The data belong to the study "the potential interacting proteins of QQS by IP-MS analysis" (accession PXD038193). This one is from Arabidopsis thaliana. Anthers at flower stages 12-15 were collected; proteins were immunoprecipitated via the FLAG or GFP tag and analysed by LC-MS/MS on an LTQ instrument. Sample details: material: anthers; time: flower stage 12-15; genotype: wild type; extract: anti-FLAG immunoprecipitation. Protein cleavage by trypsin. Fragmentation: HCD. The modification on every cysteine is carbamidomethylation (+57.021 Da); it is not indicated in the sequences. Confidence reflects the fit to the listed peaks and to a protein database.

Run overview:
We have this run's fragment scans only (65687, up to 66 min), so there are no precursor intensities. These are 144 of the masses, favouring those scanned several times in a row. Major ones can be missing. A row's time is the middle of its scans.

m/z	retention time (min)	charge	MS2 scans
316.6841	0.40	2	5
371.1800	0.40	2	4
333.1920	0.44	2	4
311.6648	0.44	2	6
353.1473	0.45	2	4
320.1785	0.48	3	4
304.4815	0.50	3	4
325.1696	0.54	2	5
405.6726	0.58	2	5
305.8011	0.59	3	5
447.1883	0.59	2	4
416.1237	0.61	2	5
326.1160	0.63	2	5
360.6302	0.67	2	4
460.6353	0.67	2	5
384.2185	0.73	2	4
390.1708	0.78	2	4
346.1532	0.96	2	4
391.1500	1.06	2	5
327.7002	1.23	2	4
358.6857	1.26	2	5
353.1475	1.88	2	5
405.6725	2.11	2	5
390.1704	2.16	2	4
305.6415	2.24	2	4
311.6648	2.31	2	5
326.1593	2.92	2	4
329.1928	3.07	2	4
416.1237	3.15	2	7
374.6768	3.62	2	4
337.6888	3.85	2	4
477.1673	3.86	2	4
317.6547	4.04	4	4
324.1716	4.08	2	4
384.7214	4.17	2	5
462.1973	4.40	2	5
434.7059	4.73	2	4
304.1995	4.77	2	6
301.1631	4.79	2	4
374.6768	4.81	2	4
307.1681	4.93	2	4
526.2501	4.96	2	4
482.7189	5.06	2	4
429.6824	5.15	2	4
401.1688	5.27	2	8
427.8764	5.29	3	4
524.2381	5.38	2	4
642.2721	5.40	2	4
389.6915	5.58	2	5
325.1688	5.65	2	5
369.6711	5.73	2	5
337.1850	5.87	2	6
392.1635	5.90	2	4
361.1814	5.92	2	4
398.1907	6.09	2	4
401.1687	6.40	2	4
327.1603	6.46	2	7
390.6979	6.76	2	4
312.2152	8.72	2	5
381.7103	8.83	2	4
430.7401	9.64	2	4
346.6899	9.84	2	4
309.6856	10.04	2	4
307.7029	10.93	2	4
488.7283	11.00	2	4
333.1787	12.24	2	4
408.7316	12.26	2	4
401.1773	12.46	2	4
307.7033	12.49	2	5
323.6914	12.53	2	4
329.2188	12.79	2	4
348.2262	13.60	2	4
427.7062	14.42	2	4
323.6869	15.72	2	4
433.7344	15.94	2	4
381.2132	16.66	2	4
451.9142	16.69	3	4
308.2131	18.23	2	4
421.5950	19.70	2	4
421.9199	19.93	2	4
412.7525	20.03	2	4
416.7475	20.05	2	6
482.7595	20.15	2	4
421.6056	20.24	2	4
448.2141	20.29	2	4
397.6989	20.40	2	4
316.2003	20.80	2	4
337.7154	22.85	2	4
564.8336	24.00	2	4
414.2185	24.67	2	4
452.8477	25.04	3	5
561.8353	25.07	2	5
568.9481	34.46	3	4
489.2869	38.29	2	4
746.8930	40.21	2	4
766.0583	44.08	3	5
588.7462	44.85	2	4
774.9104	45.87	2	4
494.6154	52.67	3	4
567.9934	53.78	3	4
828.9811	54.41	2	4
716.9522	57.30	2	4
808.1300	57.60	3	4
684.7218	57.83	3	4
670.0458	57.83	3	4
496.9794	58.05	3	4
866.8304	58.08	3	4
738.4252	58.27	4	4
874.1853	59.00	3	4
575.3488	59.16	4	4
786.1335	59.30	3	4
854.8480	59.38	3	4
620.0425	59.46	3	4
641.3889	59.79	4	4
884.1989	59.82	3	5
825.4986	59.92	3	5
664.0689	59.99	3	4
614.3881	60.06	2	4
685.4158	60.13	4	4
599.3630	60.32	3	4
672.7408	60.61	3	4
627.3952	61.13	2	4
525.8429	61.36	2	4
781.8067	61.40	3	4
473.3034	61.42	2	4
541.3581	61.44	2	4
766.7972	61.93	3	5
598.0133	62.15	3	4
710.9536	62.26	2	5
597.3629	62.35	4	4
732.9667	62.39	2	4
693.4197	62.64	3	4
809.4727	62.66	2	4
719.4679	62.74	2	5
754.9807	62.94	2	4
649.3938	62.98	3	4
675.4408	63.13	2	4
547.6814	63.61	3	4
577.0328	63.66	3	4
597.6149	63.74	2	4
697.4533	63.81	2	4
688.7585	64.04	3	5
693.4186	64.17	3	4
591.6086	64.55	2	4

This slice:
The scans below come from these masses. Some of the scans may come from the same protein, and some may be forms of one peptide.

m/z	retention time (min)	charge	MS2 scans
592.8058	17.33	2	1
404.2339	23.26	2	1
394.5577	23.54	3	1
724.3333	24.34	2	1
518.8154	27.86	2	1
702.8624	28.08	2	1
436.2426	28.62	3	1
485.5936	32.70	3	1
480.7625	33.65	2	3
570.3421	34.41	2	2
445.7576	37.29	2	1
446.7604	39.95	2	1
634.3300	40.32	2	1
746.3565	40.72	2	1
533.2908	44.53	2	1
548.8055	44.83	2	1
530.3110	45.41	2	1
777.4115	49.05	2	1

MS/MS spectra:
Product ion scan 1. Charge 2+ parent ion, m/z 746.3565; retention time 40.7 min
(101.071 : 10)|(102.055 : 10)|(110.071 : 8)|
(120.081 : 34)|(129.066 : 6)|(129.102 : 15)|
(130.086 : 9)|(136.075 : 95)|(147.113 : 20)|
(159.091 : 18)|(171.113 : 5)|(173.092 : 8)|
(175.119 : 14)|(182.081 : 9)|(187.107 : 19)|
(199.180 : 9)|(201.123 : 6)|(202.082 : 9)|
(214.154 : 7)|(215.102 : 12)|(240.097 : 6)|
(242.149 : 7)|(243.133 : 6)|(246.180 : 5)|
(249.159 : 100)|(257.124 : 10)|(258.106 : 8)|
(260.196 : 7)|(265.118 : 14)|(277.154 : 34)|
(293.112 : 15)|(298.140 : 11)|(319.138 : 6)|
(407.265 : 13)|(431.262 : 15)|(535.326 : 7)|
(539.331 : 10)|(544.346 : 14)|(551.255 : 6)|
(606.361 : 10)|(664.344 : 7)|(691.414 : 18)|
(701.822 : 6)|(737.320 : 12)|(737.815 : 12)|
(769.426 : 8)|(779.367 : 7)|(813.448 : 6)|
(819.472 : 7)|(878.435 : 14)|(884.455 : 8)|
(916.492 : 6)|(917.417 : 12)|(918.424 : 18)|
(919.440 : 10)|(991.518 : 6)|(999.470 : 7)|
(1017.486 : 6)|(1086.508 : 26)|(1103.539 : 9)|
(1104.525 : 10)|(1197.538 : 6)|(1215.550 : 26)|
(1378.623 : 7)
Candidate: IYESDDYAQFLK (confidence 0.99)
Explained peaks:
147.113	y1
260.196	y2
407.265	y3
535.326	y4
606.361	y5
769.426	y6
884.455	y7
999.470	y8
1086.508	y9
1215.550	y10
1378.623	y11
277.154	b2
129.102	y1-H2O
130.086	y1-NH3
1197.538	y10-H2O
249.159	a2
265.118	internal-YE-CO
293.112	internal-YE
101.071	imm. Q
102.055	imm. E
120.081	imm. F
136.075	imm. Y

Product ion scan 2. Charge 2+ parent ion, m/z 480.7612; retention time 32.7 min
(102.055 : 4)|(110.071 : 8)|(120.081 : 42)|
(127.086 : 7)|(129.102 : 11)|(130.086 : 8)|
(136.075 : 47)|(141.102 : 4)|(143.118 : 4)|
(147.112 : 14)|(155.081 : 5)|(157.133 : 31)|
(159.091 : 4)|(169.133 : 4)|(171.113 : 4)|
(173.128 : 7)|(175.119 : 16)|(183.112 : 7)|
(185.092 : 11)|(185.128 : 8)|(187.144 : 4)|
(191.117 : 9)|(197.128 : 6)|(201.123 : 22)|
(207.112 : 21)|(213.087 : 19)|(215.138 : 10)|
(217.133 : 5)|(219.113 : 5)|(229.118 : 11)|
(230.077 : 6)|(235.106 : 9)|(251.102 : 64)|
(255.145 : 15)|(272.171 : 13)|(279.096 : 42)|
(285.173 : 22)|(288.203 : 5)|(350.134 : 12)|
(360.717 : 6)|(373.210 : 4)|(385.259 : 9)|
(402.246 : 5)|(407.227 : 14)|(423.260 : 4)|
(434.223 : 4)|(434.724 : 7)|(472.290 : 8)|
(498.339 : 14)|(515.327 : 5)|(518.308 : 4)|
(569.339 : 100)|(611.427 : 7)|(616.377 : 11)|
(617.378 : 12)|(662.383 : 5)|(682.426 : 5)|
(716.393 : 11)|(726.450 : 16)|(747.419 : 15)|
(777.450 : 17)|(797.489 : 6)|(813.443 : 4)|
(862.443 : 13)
Candidate: DYIPSLPR (confidence 0.99)
Explained peaks:
175.119	y1
272.171	y2
385.259	y3
472.290	y4
569.339	y5
285.173	y5++
682.426	y6
279.096	b2
255.145	y2-NH3
251.102	a2
136.075	imm. Y
Further peaks fit a co-eluting peptide: YADIIIPR [z=2] - b2 235.106, b3 350.134, y4 498.339, y5 611.427, y6 726.450, y7 797.489

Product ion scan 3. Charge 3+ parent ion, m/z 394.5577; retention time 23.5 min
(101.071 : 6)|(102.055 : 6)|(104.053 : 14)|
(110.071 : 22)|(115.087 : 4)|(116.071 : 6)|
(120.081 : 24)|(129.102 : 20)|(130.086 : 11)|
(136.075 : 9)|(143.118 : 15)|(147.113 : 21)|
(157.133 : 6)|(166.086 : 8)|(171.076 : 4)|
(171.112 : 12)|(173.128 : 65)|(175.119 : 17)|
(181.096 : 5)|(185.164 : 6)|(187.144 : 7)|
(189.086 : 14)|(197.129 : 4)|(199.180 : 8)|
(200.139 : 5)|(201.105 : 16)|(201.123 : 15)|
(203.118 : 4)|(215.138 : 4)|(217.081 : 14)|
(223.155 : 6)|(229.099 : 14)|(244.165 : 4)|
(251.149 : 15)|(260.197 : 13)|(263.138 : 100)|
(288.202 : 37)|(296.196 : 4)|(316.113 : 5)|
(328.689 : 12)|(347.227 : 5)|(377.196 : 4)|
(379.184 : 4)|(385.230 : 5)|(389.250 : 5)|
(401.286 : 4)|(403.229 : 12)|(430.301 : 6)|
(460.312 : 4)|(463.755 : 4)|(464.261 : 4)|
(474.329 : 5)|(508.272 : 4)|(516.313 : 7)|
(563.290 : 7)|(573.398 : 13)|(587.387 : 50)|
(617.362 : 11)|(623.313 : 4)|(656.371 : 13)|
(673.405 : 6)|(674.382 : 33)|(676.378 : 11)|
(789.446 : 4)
Candidate: HLSGLDEAVIK (confidence 0.85); or something else (confidence 0.15)
Explained peaks:
147.113	y1
260.197	y2
430.301	y4
251.149	b2
623.313	b6
129.102	y1-H2O
130.086	y1-NH3
385.230	y7-H2O++
377.196	b4-H2O
223.155	a2
316.113	internal-DEA
102.055	imm. E
110.071	imm. H

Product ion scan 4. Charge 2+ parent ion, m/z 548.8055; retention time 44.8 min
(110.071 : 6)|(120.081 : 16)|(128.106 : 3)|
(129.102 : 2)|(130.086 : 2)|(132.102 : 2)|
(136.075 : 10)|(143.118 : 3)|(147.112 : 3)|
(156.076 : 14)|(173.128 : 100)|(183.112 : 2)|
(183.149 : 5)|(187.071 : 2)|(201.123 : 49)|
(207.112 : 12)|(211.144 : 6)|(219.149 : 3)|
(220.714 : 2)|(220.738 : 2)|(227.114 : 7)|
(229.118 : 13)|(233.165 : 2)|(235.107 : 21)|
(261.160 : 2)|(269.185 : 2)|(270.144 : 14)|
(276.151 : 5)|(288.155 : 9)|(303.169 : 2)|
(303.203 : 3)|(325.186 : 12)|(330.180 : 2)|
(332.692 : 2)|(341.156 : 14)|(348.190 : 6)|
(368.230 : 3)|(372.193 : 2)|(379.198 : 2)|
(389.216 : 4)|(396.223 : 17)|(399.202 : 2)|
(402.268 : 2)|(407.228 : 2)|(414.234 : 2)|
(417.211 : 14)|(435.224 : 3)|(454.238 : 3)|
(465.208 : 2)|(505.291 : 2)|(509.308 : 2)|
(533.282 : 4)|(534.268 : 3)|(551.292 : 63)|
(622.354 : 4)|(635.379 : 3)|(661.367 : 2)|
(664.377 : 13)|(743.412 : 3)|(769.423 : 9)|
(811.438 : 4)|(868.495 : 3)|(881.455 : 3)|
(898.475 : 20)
Candidate: DLVFGYVGVK (confidence 0.99)
Explained peaks:
147.112	y1
303.203	y3
402.268	y4
622.354	y6
769.423	y7
868.495	y8
229.118	b2
129.102	y1-H2O
130.086	y1-NH3
303.169	y6-NH3++
201.123	a2
120.081	imm. F
136.075	imm. Y

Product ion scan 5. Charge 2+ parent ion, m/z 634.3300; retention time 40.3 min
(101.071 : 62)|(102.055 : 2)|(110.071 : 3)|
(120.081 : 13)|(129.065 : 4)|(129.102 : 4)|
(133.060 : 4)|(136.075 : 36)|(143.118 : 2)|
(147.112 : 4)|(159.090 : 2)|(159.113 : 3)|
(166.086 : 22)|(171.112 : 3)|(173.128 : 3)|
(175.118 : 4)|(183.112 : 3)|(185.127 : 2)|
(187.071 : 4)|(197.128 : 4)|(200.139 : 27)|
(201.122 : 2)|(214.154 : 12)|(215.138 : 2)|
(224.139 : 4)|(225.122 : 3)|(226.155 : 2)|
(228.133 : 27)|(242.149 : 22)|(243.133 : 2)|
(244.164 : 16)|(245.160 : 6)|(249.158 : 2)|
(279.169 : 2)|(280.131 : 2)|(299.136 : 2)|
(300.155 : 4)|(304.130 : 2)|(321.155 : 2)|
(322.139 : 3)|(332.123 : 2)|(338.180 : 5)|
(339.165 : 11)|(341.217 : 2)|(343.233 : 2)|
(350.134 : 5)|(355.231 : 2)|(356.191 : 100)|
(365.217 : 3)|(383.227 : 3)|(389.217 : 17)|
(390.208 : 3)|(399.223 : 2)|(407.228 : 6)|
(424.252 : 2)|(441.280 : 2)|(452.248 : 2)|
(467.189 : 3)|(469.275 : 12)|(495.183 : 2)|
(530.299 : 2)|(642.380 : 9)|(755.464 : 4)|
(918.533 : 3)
Candidate: EGYYIGIEVPK (confidence 0.99)
Explained peaks:
147.112	y1
244.164	y2
343.233	y3
642.380	y6
755.464	y7
918.533	y8
187.071	b2
350.134	b3
129.102	y1-H2O
226.155	y2-H2O
332.123	b3-H2O
495.183	b4-H2O
102.055	a1
322.139	a3
136.075	imm. Y

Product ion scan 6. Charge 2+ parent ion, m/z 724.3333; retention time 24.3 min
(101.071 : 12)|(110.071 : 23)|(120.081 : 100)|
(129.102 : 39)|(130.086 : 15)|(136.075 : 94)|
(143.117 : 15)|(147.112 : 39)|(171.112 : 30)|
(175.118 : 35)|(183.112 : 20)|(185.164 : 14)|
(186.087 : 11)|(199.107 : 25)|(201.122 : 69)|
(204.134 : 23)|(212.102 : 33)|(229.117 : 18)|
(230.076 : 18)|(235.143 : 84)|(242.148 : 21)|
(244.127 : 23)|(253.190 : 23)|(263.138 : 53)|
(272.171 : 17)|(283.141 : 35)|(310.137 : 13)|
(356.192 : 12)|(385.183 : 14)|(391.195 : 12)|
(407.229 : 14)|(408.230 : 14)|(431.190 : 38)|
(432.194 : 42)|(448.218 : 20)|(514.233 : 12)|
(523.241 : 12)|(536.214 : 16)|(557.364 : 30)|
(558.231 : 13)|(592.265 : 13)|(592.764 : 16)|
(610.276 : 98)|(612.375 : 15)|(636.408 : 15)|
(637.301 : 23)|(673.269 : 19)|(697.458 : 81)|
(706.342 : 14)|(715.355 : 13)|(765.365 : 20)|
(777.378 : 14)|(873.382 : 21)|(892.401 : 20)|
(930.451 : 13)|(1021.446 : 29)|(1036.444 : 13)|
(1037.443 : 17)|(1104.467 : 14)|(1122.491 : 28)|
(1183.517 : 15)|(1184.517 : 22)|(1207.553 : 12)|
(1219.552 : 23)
Candidate: EVPTEDGMELAEK (confidence 0.99)
Explained peaks:
147.112	y1
777.378	y7
892.401	y8
1021.446	y9
1122.491	y10
1219.552	y11
610.276	y11++
229.117	b2
129.102	y1-H2O
130.086	y1-NH3
201.122	a2
431.190	internal-GMEL

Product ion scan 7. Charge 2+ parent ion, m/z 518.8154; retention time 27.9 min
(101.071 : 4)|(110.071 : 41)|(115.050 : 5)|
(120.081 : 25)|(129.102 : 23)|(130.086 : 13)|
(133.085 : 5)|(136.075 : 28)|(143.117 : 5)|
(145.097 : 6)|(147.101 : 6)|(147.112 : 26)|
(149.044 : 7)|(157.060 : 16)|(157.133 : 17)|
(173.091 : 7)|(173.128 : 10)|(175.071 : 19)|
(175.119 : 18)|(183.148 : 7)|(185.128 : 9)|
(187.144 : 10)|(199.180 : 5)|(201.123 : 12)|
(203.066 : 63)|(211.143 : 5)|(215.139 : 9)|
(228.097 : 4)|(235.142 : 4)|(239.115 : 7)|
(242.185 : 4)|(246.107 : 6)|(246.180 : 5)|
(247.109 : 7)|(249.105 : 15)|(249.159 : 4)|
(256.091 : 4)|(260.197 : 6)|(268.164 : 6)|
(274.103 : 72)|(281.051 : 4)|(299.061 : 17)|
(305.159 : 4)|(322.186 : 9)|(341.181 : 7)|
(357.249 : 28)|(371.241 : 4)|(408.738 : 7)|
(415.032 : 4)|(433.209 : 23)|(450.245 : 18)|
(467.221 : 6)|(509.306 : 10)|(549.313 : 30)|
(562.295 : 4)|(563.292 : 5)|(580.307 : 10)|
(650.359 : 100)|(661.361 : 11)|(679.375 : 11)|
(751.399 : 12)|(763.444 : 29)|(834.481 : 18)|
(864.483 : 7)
Candidate: HTDLIVPLK isolated at M+1 (confidence 0.99)
Explained peaks:
147.112	y1
260.197	y2
357.249	y3
239.115	b2
467.221	b4
580.307	b5
679.375	b6
129.102	y1-H2O
130.086	y1-NH3
242.185	y2-H2O
562.295	b5-H2O
661.361	b6-H2O
509.306	parent-H2O++
110.071	imm. H

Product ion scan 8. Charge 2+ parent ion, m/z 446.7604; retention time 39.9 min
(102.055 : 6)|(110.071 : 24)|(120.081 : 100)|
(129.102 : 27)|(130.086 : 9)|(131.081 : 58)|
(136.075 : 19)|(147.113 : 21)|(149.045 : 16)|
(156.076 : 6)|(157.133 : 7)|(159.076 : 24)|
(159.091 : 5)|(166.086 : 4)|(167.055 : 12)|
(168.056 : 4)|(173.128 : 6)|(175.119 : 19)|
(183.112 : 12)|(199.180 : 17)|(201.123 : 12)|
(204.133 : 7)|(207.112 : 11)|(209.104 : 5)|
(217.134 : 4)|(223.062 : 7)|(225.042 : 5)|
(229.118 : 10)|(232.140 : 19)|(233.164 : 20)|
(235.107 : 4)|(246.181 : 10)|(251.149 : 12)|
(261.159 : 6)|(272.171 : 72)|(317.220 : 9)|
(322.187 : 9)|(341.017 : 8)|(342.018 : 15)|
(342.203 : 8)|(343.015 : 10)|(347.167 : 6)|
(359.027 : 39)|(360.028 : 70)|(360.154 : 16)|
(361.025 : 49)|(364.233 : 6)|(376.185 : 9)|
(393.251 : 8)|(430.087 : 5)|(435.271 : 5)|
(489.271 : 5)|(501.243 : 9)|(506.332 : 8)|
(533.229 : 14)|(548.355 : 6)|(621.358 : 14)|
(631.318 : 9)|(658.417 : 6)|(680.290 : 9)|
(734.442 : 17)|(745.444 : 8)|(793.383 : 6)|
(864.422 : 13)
Candidate: FSLEVLGK (confidence 0.98)
Explained peaks:
147.113	y1
204.133	y2
317.220	y3
658.417	y6
745.444	y7
235.107	b2
129.102	y1-H2O
130.086	y1-NH3
207.112	a2
102.055	imm. E
120.081	imm. F
Further peaks fit a co-eluting peptide: IILHALFGEDGR [z=3] - y1 175.119, y2 232.140, y3 347.167, y5 533.229, b5 548.355, y7 793.383, y8 864.422

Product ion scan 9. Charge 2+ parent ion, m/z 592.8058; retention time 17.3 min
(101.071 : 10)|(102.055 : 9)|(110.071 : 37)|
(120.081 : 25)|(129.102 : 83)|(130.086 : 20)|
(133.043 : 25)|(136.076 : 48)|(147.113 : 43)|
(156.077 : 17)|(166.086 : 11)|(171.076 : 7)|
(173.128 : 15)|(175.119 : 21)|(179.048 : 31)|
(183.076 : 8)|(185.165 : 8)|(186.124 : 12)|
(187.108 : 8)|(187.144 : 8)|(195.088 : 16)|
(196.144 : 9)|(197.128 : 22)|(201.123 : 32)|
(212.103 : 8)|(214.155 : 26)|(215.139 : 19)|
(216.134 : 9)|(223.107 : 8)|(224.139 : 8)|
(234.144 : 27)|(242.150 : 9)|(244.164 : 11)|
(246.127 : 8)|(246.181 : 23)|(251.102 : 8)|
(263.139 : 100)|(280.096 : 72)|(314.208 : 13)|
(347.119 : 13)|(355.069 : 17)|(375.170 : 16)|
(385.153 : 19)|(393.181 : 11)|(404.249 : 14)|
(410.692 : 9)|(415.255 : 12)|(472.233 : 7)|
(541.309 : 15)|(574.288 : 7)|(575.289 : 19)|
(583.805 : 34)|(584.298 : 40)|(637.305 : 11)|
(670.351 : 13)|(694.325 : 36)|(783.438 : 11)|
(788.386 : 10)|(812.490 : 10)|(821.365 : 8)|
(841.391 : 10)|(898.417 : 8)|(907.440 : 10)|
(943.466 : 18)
Candidate: QLCLEHGISK (confidence 0.99)
Explained peaks:
147.113	y1
234.144	y2
404.249	y4
541.309	y5
670.351	y6
783.438	y7
943.466	y8
472.233	y8++
242.150	b2
129.102	y1-H2O
130.086	y1-NH3
216.134	y2-H2O
224.139	b2-H2O
385.153	b3-NH3
821.365	b7-NH3
410.692	b7-H2O++
101.071	a1
214.155	a2
583.805	parent-H2O++
584.298	parent-NH3++
102.055	imm. E
110.071	imm. H
133.043	imm. C(cam)

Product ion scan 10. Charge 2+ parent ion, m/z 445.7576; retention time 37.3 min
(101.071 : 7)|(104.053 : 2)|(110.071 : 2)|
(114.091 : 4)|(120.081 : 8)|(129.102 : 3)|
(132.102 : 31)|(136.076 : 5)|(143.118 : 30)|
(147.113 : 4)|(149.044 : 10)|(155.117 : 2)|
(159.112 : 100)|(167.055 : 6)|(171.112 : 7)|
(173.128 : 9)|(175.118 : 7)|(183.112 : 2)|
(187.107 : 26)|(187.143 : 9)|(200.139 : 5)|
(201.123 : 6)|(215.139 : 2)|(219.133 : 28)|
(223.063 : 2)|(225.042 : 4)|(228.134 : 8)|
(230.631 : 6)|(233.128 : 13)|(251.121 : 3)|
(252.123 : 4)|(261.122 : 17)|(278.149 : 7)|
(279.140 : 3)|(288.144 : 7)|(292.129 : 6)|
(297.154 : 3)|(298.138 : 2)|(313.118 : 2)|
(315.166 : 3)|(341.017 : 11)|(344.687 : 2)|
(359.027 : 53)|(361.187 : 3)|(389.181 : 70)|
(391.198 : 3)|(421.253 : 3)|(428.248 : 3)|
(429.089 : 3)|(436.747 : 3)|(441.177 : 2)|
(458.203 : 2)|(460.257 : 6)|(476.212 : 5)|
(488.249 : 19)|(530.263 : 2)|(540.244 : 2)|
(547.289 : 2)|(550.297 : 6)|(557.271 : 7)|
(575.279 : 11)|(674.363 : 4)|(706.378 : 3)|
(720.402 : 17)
Candidate: GIGLEFVR (confidence 0.90)
Explained peaks:
175.118	y1
421.253	y3
550.297	y4
720.402	y6
171.112	b2
228.134	b3
143.118	a2
200.139	a3
436.747	parent-H2O++
120.081	imm. F

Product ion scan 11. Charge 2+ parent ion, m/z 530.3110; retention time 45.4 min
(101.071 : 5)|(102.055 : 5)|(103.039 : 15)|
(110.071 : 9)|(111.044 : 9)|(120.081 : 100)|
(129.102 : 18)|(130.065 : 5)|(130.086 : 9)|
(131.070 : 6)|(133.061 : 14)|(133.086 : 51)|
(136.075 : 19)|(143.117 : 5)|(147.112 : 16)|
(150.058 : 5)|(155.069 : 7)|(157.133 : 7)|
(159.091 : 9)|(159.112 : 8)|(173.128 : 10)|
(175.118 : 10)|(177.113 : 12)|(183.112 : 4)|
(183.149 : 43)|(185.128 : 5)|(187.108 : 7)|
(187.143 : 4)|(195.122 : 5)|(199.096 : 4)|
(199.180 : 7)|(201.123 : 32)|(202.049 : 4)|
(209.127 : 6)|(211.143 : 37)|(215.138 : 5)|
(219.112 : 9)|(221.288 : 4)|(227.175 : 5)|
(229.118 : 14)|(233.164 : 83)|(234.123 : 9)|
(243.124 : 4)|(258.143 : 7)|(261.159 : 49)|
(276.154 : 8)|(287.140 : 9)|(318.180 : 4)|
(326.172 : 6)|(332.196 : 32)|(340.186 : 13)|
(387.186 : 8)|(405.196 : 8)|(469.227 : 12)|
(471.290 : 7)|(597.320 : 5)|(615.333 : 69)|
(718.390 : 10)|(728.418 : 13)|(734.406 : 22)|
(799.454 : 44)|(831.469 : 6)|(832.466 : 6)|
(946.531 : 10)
Candidate: LFALPLEEK (confidence 0.99)
Explained peaks:
147.112	y1
276.154	y2
405.196	y3
615.333	y5
728.418	y6
799.454	y7
261.159	b2
332.196	b3
129.102	y1-H2O
130.086	y1-NH3
258.143	y2-H2O
387.186	y3-H2O
597.320	y5-H2O
233.164	a2
157.133	internal-AL-CO
183.149	internal-LP-CO
185.128	internal-AL
211.143	internal-LP
219.112	internal-FA
340.186	internal-PLE
469.227	internal-PLEE
102.055	imm. E
120.081	imm. F

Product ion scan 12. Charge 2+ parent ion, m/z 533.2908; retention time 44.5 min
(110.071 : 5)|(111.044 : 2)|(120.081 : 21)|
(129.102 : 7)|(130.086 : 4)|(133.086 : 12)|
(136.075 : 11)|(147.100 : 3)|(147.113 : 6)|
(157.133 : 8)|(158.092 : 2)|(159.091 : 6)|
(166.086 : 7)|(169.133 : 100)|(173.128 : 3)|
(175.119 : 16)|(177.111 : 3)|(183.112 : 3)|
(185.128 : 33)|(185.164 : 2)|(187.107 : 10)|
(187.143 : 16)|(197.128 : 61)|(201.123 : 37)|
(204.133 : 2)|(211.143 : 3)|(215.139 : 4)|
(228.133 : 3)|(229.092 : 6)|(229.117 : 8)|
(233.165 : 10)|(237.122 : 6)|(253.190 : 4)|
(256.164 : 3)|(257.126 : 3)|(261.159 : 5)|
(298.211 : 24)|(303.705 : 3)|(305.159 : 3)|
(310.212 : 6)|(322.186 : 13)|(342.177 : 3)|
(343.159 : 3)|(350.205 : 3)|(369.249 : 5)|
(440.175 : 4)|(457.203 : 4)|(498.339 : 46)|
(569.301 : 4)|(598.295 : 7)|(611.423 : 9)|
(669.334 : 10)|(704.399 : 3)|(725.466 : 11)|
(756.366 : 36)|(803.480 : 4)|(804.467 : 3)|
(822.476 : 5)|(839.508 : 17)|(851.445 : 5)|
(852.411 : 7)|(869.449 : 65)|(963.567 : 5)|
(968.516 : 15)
Candidate: PVLSAFEFR (confidence 0.99)
Explained peaks:
175.119	y1
322.186	y2
598.295	y4
669.334	y5
756.366	y6
869.449	y7
968.516	y8
197.128	b2
310.212	b3
158.092	y1-NH3
305.159	y2-NH3
851.445	y7-H2O
169.133	a2
173.128	internal-LS-CO
183.112	internal-LS-H2O
201.123	internal-LS
120.081	imm. F

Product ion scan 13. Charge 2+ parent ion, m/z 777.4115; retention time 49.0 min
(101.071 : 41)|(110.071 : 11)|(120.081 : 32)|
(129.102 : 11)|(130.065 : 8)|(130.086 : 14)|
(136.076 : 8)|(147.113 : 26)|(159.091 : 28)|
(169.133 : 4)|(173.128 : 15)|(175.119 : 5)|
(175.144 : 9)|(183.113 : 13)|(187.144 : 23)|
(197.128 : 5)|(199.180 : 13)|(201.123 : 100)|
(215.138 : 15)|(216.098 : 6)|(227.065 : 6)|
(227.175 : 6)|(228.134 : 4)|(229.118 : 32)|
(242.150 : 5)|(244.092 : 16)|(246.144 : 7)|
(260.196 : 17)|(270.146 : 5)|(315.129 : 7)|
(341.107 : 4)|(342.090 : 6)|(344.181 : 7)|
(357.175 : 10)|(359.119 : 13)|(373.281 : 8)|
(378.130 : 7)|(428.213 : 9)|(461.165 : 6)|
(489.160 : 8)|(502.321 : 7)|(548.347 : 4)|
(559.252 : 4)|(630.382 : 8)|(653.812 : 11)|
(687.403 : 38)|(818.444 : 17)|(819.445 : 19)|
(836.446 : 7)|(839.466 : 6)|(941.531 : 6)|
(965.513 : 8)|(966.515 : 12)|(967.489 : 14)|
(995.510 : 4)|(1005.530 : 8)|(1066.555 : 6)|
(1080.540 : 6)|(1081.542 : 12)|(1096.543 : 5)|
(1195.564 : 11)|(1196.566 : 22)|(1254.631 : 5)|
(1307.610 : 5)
Candidate: SLVSTVMSASTTTLR (confidence 0.85); or something else (confidence 0.15)
Explained peaks:
175.119	y1
836.446	y8
967.489	y9
1066.555	y10
1254.631	y12
201.123	b2
818.444	y8-H2O
183.113	b2-H2O
173.128	a2

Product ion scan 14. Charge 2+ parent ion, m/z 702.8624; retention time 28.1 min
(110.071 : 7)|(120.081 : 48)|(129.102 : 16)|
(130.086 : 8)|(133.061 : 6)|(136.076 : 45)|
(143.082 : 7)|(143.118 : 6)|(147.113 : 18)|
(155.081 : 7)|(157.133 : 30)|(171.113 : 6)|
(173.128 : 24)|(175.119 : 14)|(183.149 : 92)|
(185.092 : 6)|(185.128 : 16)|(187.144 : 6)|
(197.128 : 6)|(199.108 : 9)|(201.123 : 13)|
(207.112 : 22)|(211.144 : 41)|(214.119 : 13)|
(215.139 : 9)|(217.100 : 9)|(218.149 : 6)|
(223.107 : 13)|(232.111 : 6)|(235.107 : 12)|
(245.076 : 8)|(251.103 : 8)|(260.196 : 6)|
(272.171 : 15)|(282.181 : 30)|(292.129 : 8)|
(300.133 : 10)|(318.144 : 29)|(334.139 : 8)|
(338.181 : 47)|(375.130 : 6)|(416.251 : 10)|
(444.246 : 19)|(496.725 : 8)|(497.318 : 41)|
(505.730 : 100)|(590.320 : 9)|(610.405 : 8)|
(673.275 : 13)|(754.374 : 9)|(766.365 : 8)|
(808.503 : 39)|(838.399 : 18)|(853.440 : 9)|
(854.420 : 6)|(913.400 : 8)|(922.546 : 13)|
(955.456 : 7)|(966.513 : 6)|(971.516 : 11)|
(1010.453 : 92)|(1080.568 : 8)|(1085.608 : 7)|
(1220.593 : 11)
Candidate: AIPIPGSTNTDYR (confidence 0.99)
Explained peaks:
175.119	y1
338.181	y2
913.400	y8
1010.453	y9
505.730	y9++
1220.593	y11
185.128	b2
282.181	b3
496.725	y9-H2O++
157.133	a2
136.076	imm. Y

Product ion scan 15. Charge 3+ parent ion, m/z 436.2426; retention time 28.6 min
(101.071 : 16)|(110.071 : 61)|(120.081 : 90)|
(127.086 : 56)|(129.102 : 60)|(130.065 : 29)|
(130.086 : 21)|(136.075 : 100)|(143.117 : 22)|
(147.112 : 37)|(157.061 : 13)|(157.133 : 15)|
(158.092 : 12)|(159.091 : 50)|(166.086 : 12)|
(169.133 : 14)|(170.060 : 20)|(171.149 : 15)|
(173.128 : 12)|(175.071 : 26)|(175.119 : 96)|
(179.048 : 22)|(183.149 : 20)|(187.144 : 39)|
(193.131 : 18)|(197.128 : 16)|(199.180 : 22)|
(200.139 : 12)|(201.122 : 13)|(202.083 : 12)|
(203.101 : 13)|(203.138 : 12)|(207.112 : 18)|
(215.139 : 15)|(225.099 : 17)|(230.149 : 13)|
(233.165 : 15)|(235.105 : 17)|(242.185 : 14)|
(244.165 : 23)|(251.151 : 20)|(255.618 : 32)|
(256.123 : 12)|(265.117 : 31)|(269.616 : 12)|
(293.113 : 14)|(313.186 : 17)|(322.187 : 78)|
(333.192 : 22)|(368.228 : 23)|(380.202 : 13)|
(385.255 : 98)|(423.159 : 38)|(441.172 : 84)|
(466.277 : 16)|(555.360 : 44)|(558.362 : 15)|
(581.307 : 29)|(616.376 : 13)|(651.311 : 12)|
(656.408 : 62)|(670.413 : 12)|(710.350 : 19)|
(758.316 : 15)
Candidate: HSESPITGIPIR (confidence 0.99)
Explained peaks:
175.119	y1
385.255	y3
193.131	y3++
555.360	y5
656.408	y6
225.099	b2
441.172	b4
269.616	b5++
651.311	b6
158.092	y1-NH3
368.228	y3-NH3
423.159	b4-H2O
110.071	imm. H

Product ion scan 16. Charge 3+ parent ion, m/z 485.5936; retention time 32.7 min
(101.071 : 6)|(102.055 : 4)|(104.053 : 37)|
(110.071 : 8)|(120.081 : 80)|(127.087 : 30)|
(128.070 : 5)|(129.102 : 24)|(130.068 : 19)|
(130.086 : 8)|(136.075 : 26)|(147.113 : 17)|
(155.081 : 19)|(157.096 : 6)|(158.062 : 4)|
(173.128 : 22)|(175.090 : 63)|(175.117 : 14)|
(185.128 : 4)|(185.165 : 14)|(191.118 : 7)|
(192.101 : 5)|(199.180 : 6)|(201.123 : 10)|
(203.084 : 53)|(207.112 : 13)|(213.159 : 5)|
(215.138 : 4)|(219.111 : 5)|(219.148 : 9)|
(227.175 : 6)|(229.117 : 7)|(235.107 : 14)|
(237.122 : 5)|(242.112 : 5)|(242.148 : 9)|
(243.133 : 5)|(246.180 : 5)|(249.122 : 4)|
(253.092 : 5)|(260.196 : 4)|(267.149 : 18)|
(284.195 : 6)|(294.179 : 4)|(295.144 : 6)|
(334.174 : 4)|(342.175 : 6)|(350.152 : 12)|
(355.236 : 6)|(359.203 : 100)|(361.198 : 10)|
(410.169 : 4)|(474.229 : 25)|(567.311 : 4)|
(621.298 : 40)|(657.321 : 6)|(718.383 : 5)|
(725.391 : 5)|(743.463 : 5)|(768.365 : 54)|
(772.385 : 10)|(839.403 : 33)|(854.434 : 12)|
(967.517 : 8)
Candidate: GPSFVIEDNHLVK (confidence 0.99)
Explained peaks:
147.113	y1
246.180	y2
725.391	y6
854.434	y7
967.517	y8
155.081	b2
242.112	b3
129.102	y1-H2O
130.086	y1-NH3
127.087	a2
334.174	internal-SFV
102.055	imm. E
110.071	imm. H
120.081	imm. F
Further peaks fit a co-eluting peptide: MAFFDPSR [z=2] - y1 175.117, b2 203.084, b3 350.152, y3 359.203, y4 474.229, y5 621.298, y6 768.365, y7 839.403

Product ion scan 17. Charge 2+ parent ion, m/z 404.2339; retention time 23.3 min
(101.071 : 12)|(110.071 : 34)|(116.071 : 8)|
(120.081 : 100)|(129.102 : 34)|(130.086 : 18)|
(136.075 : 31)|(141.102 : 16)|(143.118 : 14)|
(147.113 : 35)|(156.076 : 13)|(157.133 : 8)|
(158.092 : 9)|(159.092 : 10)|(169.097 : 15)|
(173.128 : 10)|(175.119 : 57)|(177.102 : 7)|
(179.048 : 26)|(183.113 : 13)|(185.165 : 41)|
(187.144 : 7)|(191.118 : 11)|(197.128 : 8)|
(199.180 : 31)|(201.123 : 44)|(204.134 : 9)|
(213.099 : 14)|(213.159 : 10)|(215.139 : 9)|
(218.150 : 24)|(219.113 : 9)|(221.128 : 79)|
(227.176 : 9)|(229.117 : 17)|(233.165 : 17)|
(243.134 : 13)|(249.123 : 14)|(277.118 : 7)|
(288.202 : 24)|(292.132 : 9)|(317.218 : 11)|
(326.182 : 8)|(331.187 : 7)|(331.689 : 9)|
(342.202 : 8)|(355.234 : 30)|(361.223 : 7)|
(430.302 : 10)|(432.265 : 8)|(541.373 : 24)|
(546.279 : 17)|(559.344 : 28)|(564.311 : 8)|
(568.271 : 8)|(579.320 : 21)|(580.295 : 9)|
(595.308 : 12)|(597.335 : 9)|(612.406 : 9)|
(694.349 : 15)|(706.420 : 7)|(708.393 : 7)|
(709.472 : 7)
Candidate: TFELVAK (confidence 0.99)
Explained peaks:
147.113	y1
218.150	y2
317.218	y3
430.302	y4
559.344	y5
249.123	b2
129.102	y1-H2O
130.086	y1-NH3
201.123	y2-NH3
221.128	a2
342.202	internal-ELV
120.081	imm. F

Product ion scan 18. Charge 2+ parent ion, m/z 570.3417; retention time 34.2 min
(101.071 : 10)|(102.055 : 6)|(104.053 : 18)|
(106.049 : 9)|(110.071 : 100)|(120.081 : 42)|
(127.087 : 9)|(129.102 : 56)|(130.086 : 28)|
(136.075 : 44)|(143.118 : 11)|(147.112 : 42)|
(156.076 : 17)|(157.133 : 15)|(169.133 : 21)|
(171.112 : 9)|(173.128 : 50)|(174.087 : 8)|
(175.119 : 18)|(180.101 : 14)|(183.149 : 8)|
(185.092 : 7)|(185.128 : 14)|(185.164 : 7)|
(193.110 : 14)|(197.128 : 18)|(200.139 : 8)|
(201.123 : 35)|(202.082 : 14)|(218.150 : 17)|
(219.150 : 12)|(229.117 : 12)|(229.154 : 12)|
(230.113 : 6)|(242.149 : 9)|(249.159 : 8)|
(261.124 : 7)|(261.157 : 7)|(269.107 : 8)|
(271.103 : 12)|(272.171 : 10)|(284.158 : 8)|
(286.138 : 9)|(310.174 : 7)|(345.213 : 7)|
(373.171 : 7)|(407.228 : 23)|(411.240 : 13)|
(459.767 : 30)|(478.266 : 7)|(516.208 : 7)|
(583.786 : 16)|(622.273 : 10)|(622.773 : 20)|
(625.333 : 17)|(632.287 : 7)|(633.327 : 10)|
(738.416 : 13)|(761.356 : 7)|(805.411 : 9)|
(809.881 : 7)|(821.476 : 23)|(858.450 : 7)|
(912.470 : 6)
Candidate: IAESQLLIPR (confidence 0.55); or something else (confidence 0.45)
Explained peaks:
175.119	y1
272.171	y2
185.128	b2
738.416	b7-NH3
157.133	a2
101.071	imm. Q
102.055	imm. E

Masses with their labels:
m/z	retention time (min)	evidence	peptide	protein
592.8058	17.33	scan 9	QLCLEHGISK	TUBG2 (or a close relative)
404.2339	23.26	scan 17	TFELVAK	At1g30440
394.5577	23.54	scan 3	HLSGLDEAVIK	CCT8
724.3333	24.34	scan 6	EVPTEDGMELAEK	RABF1
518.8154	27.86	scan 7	HTDLIVPLK isolated at M+1	MDF20.5
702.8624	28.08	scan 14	AIPIPGSTNTDYR	T4C9.130
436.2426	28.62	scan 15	HSESPITGIPIR	T4C9.130
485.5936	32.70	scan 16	GPSFVIEDNHLVK	T4C9.130
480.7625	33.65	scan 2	DYIPSLPR	Ubiquitin C-terminal hydrolases superfamily protein (Q8H148)
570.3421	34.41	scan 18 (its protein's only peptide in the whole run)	IAESQLLIPR (uncertain)	PUX2, if the peptide is right (rests on one peptide)
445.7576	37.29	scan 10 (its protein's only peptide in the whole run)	GIGLEFVR	NAD(P)-binding Rossmann-fold superfamily protein (A0A1P8B7H4) (rests on one peptide)
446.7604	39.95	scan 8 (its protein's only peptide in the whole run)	FSLEVLGK	FHA2 (or a close relative) (rests on one peptide)
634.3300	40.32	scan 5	EGYYIGIEVPK	Fe2OG dioxygenase domain-containing protein (A0A654EG28)
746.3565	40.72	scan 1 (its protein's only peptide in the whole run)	IYESDDYAQFLK	MAMYB (rests on one peptide)
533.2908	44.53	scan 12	PVLSAFEFR	MDF20.5
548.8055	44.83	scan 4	DLVFGYVGVK	PDIL5-2
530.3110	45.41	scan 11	LFALPLEEK	Fe2OG dioxygenase domain-containing protein (A0A654EG28)
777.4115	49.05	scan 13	SLVSTVMSASTTTLR	TUBG2 (or a close relative)

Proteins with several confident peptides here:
- Scans 5 and 11: 2 peptides of Fe2OG dioxygenase domain-containing protein (At1g35190, A0A654EG28). These scans cover residues 61-69 and 101-111 of its 329 residues.
- Scans 7 and 12: 2 peptides of Isopentenyl-diphosphate delta-isomerase (MDF20.5, Q9FM77). These scans cover residues 99-107 and 147-155 of its 329 residues.
- Scans 9 and 13: 2 peptides of Tubulin gamma-2 chain (TUBG2, P38558). These scans cover residues 24-33 and 230-244 of its 474 residues. Each could also come from a close relative.
- Scans 14, 15 and 16: 3 peptides of Amine oxidase (T4C9.130, Q9STI2). These scans cover residues 285-297, 320-332 and 451-462 of its 756 residues.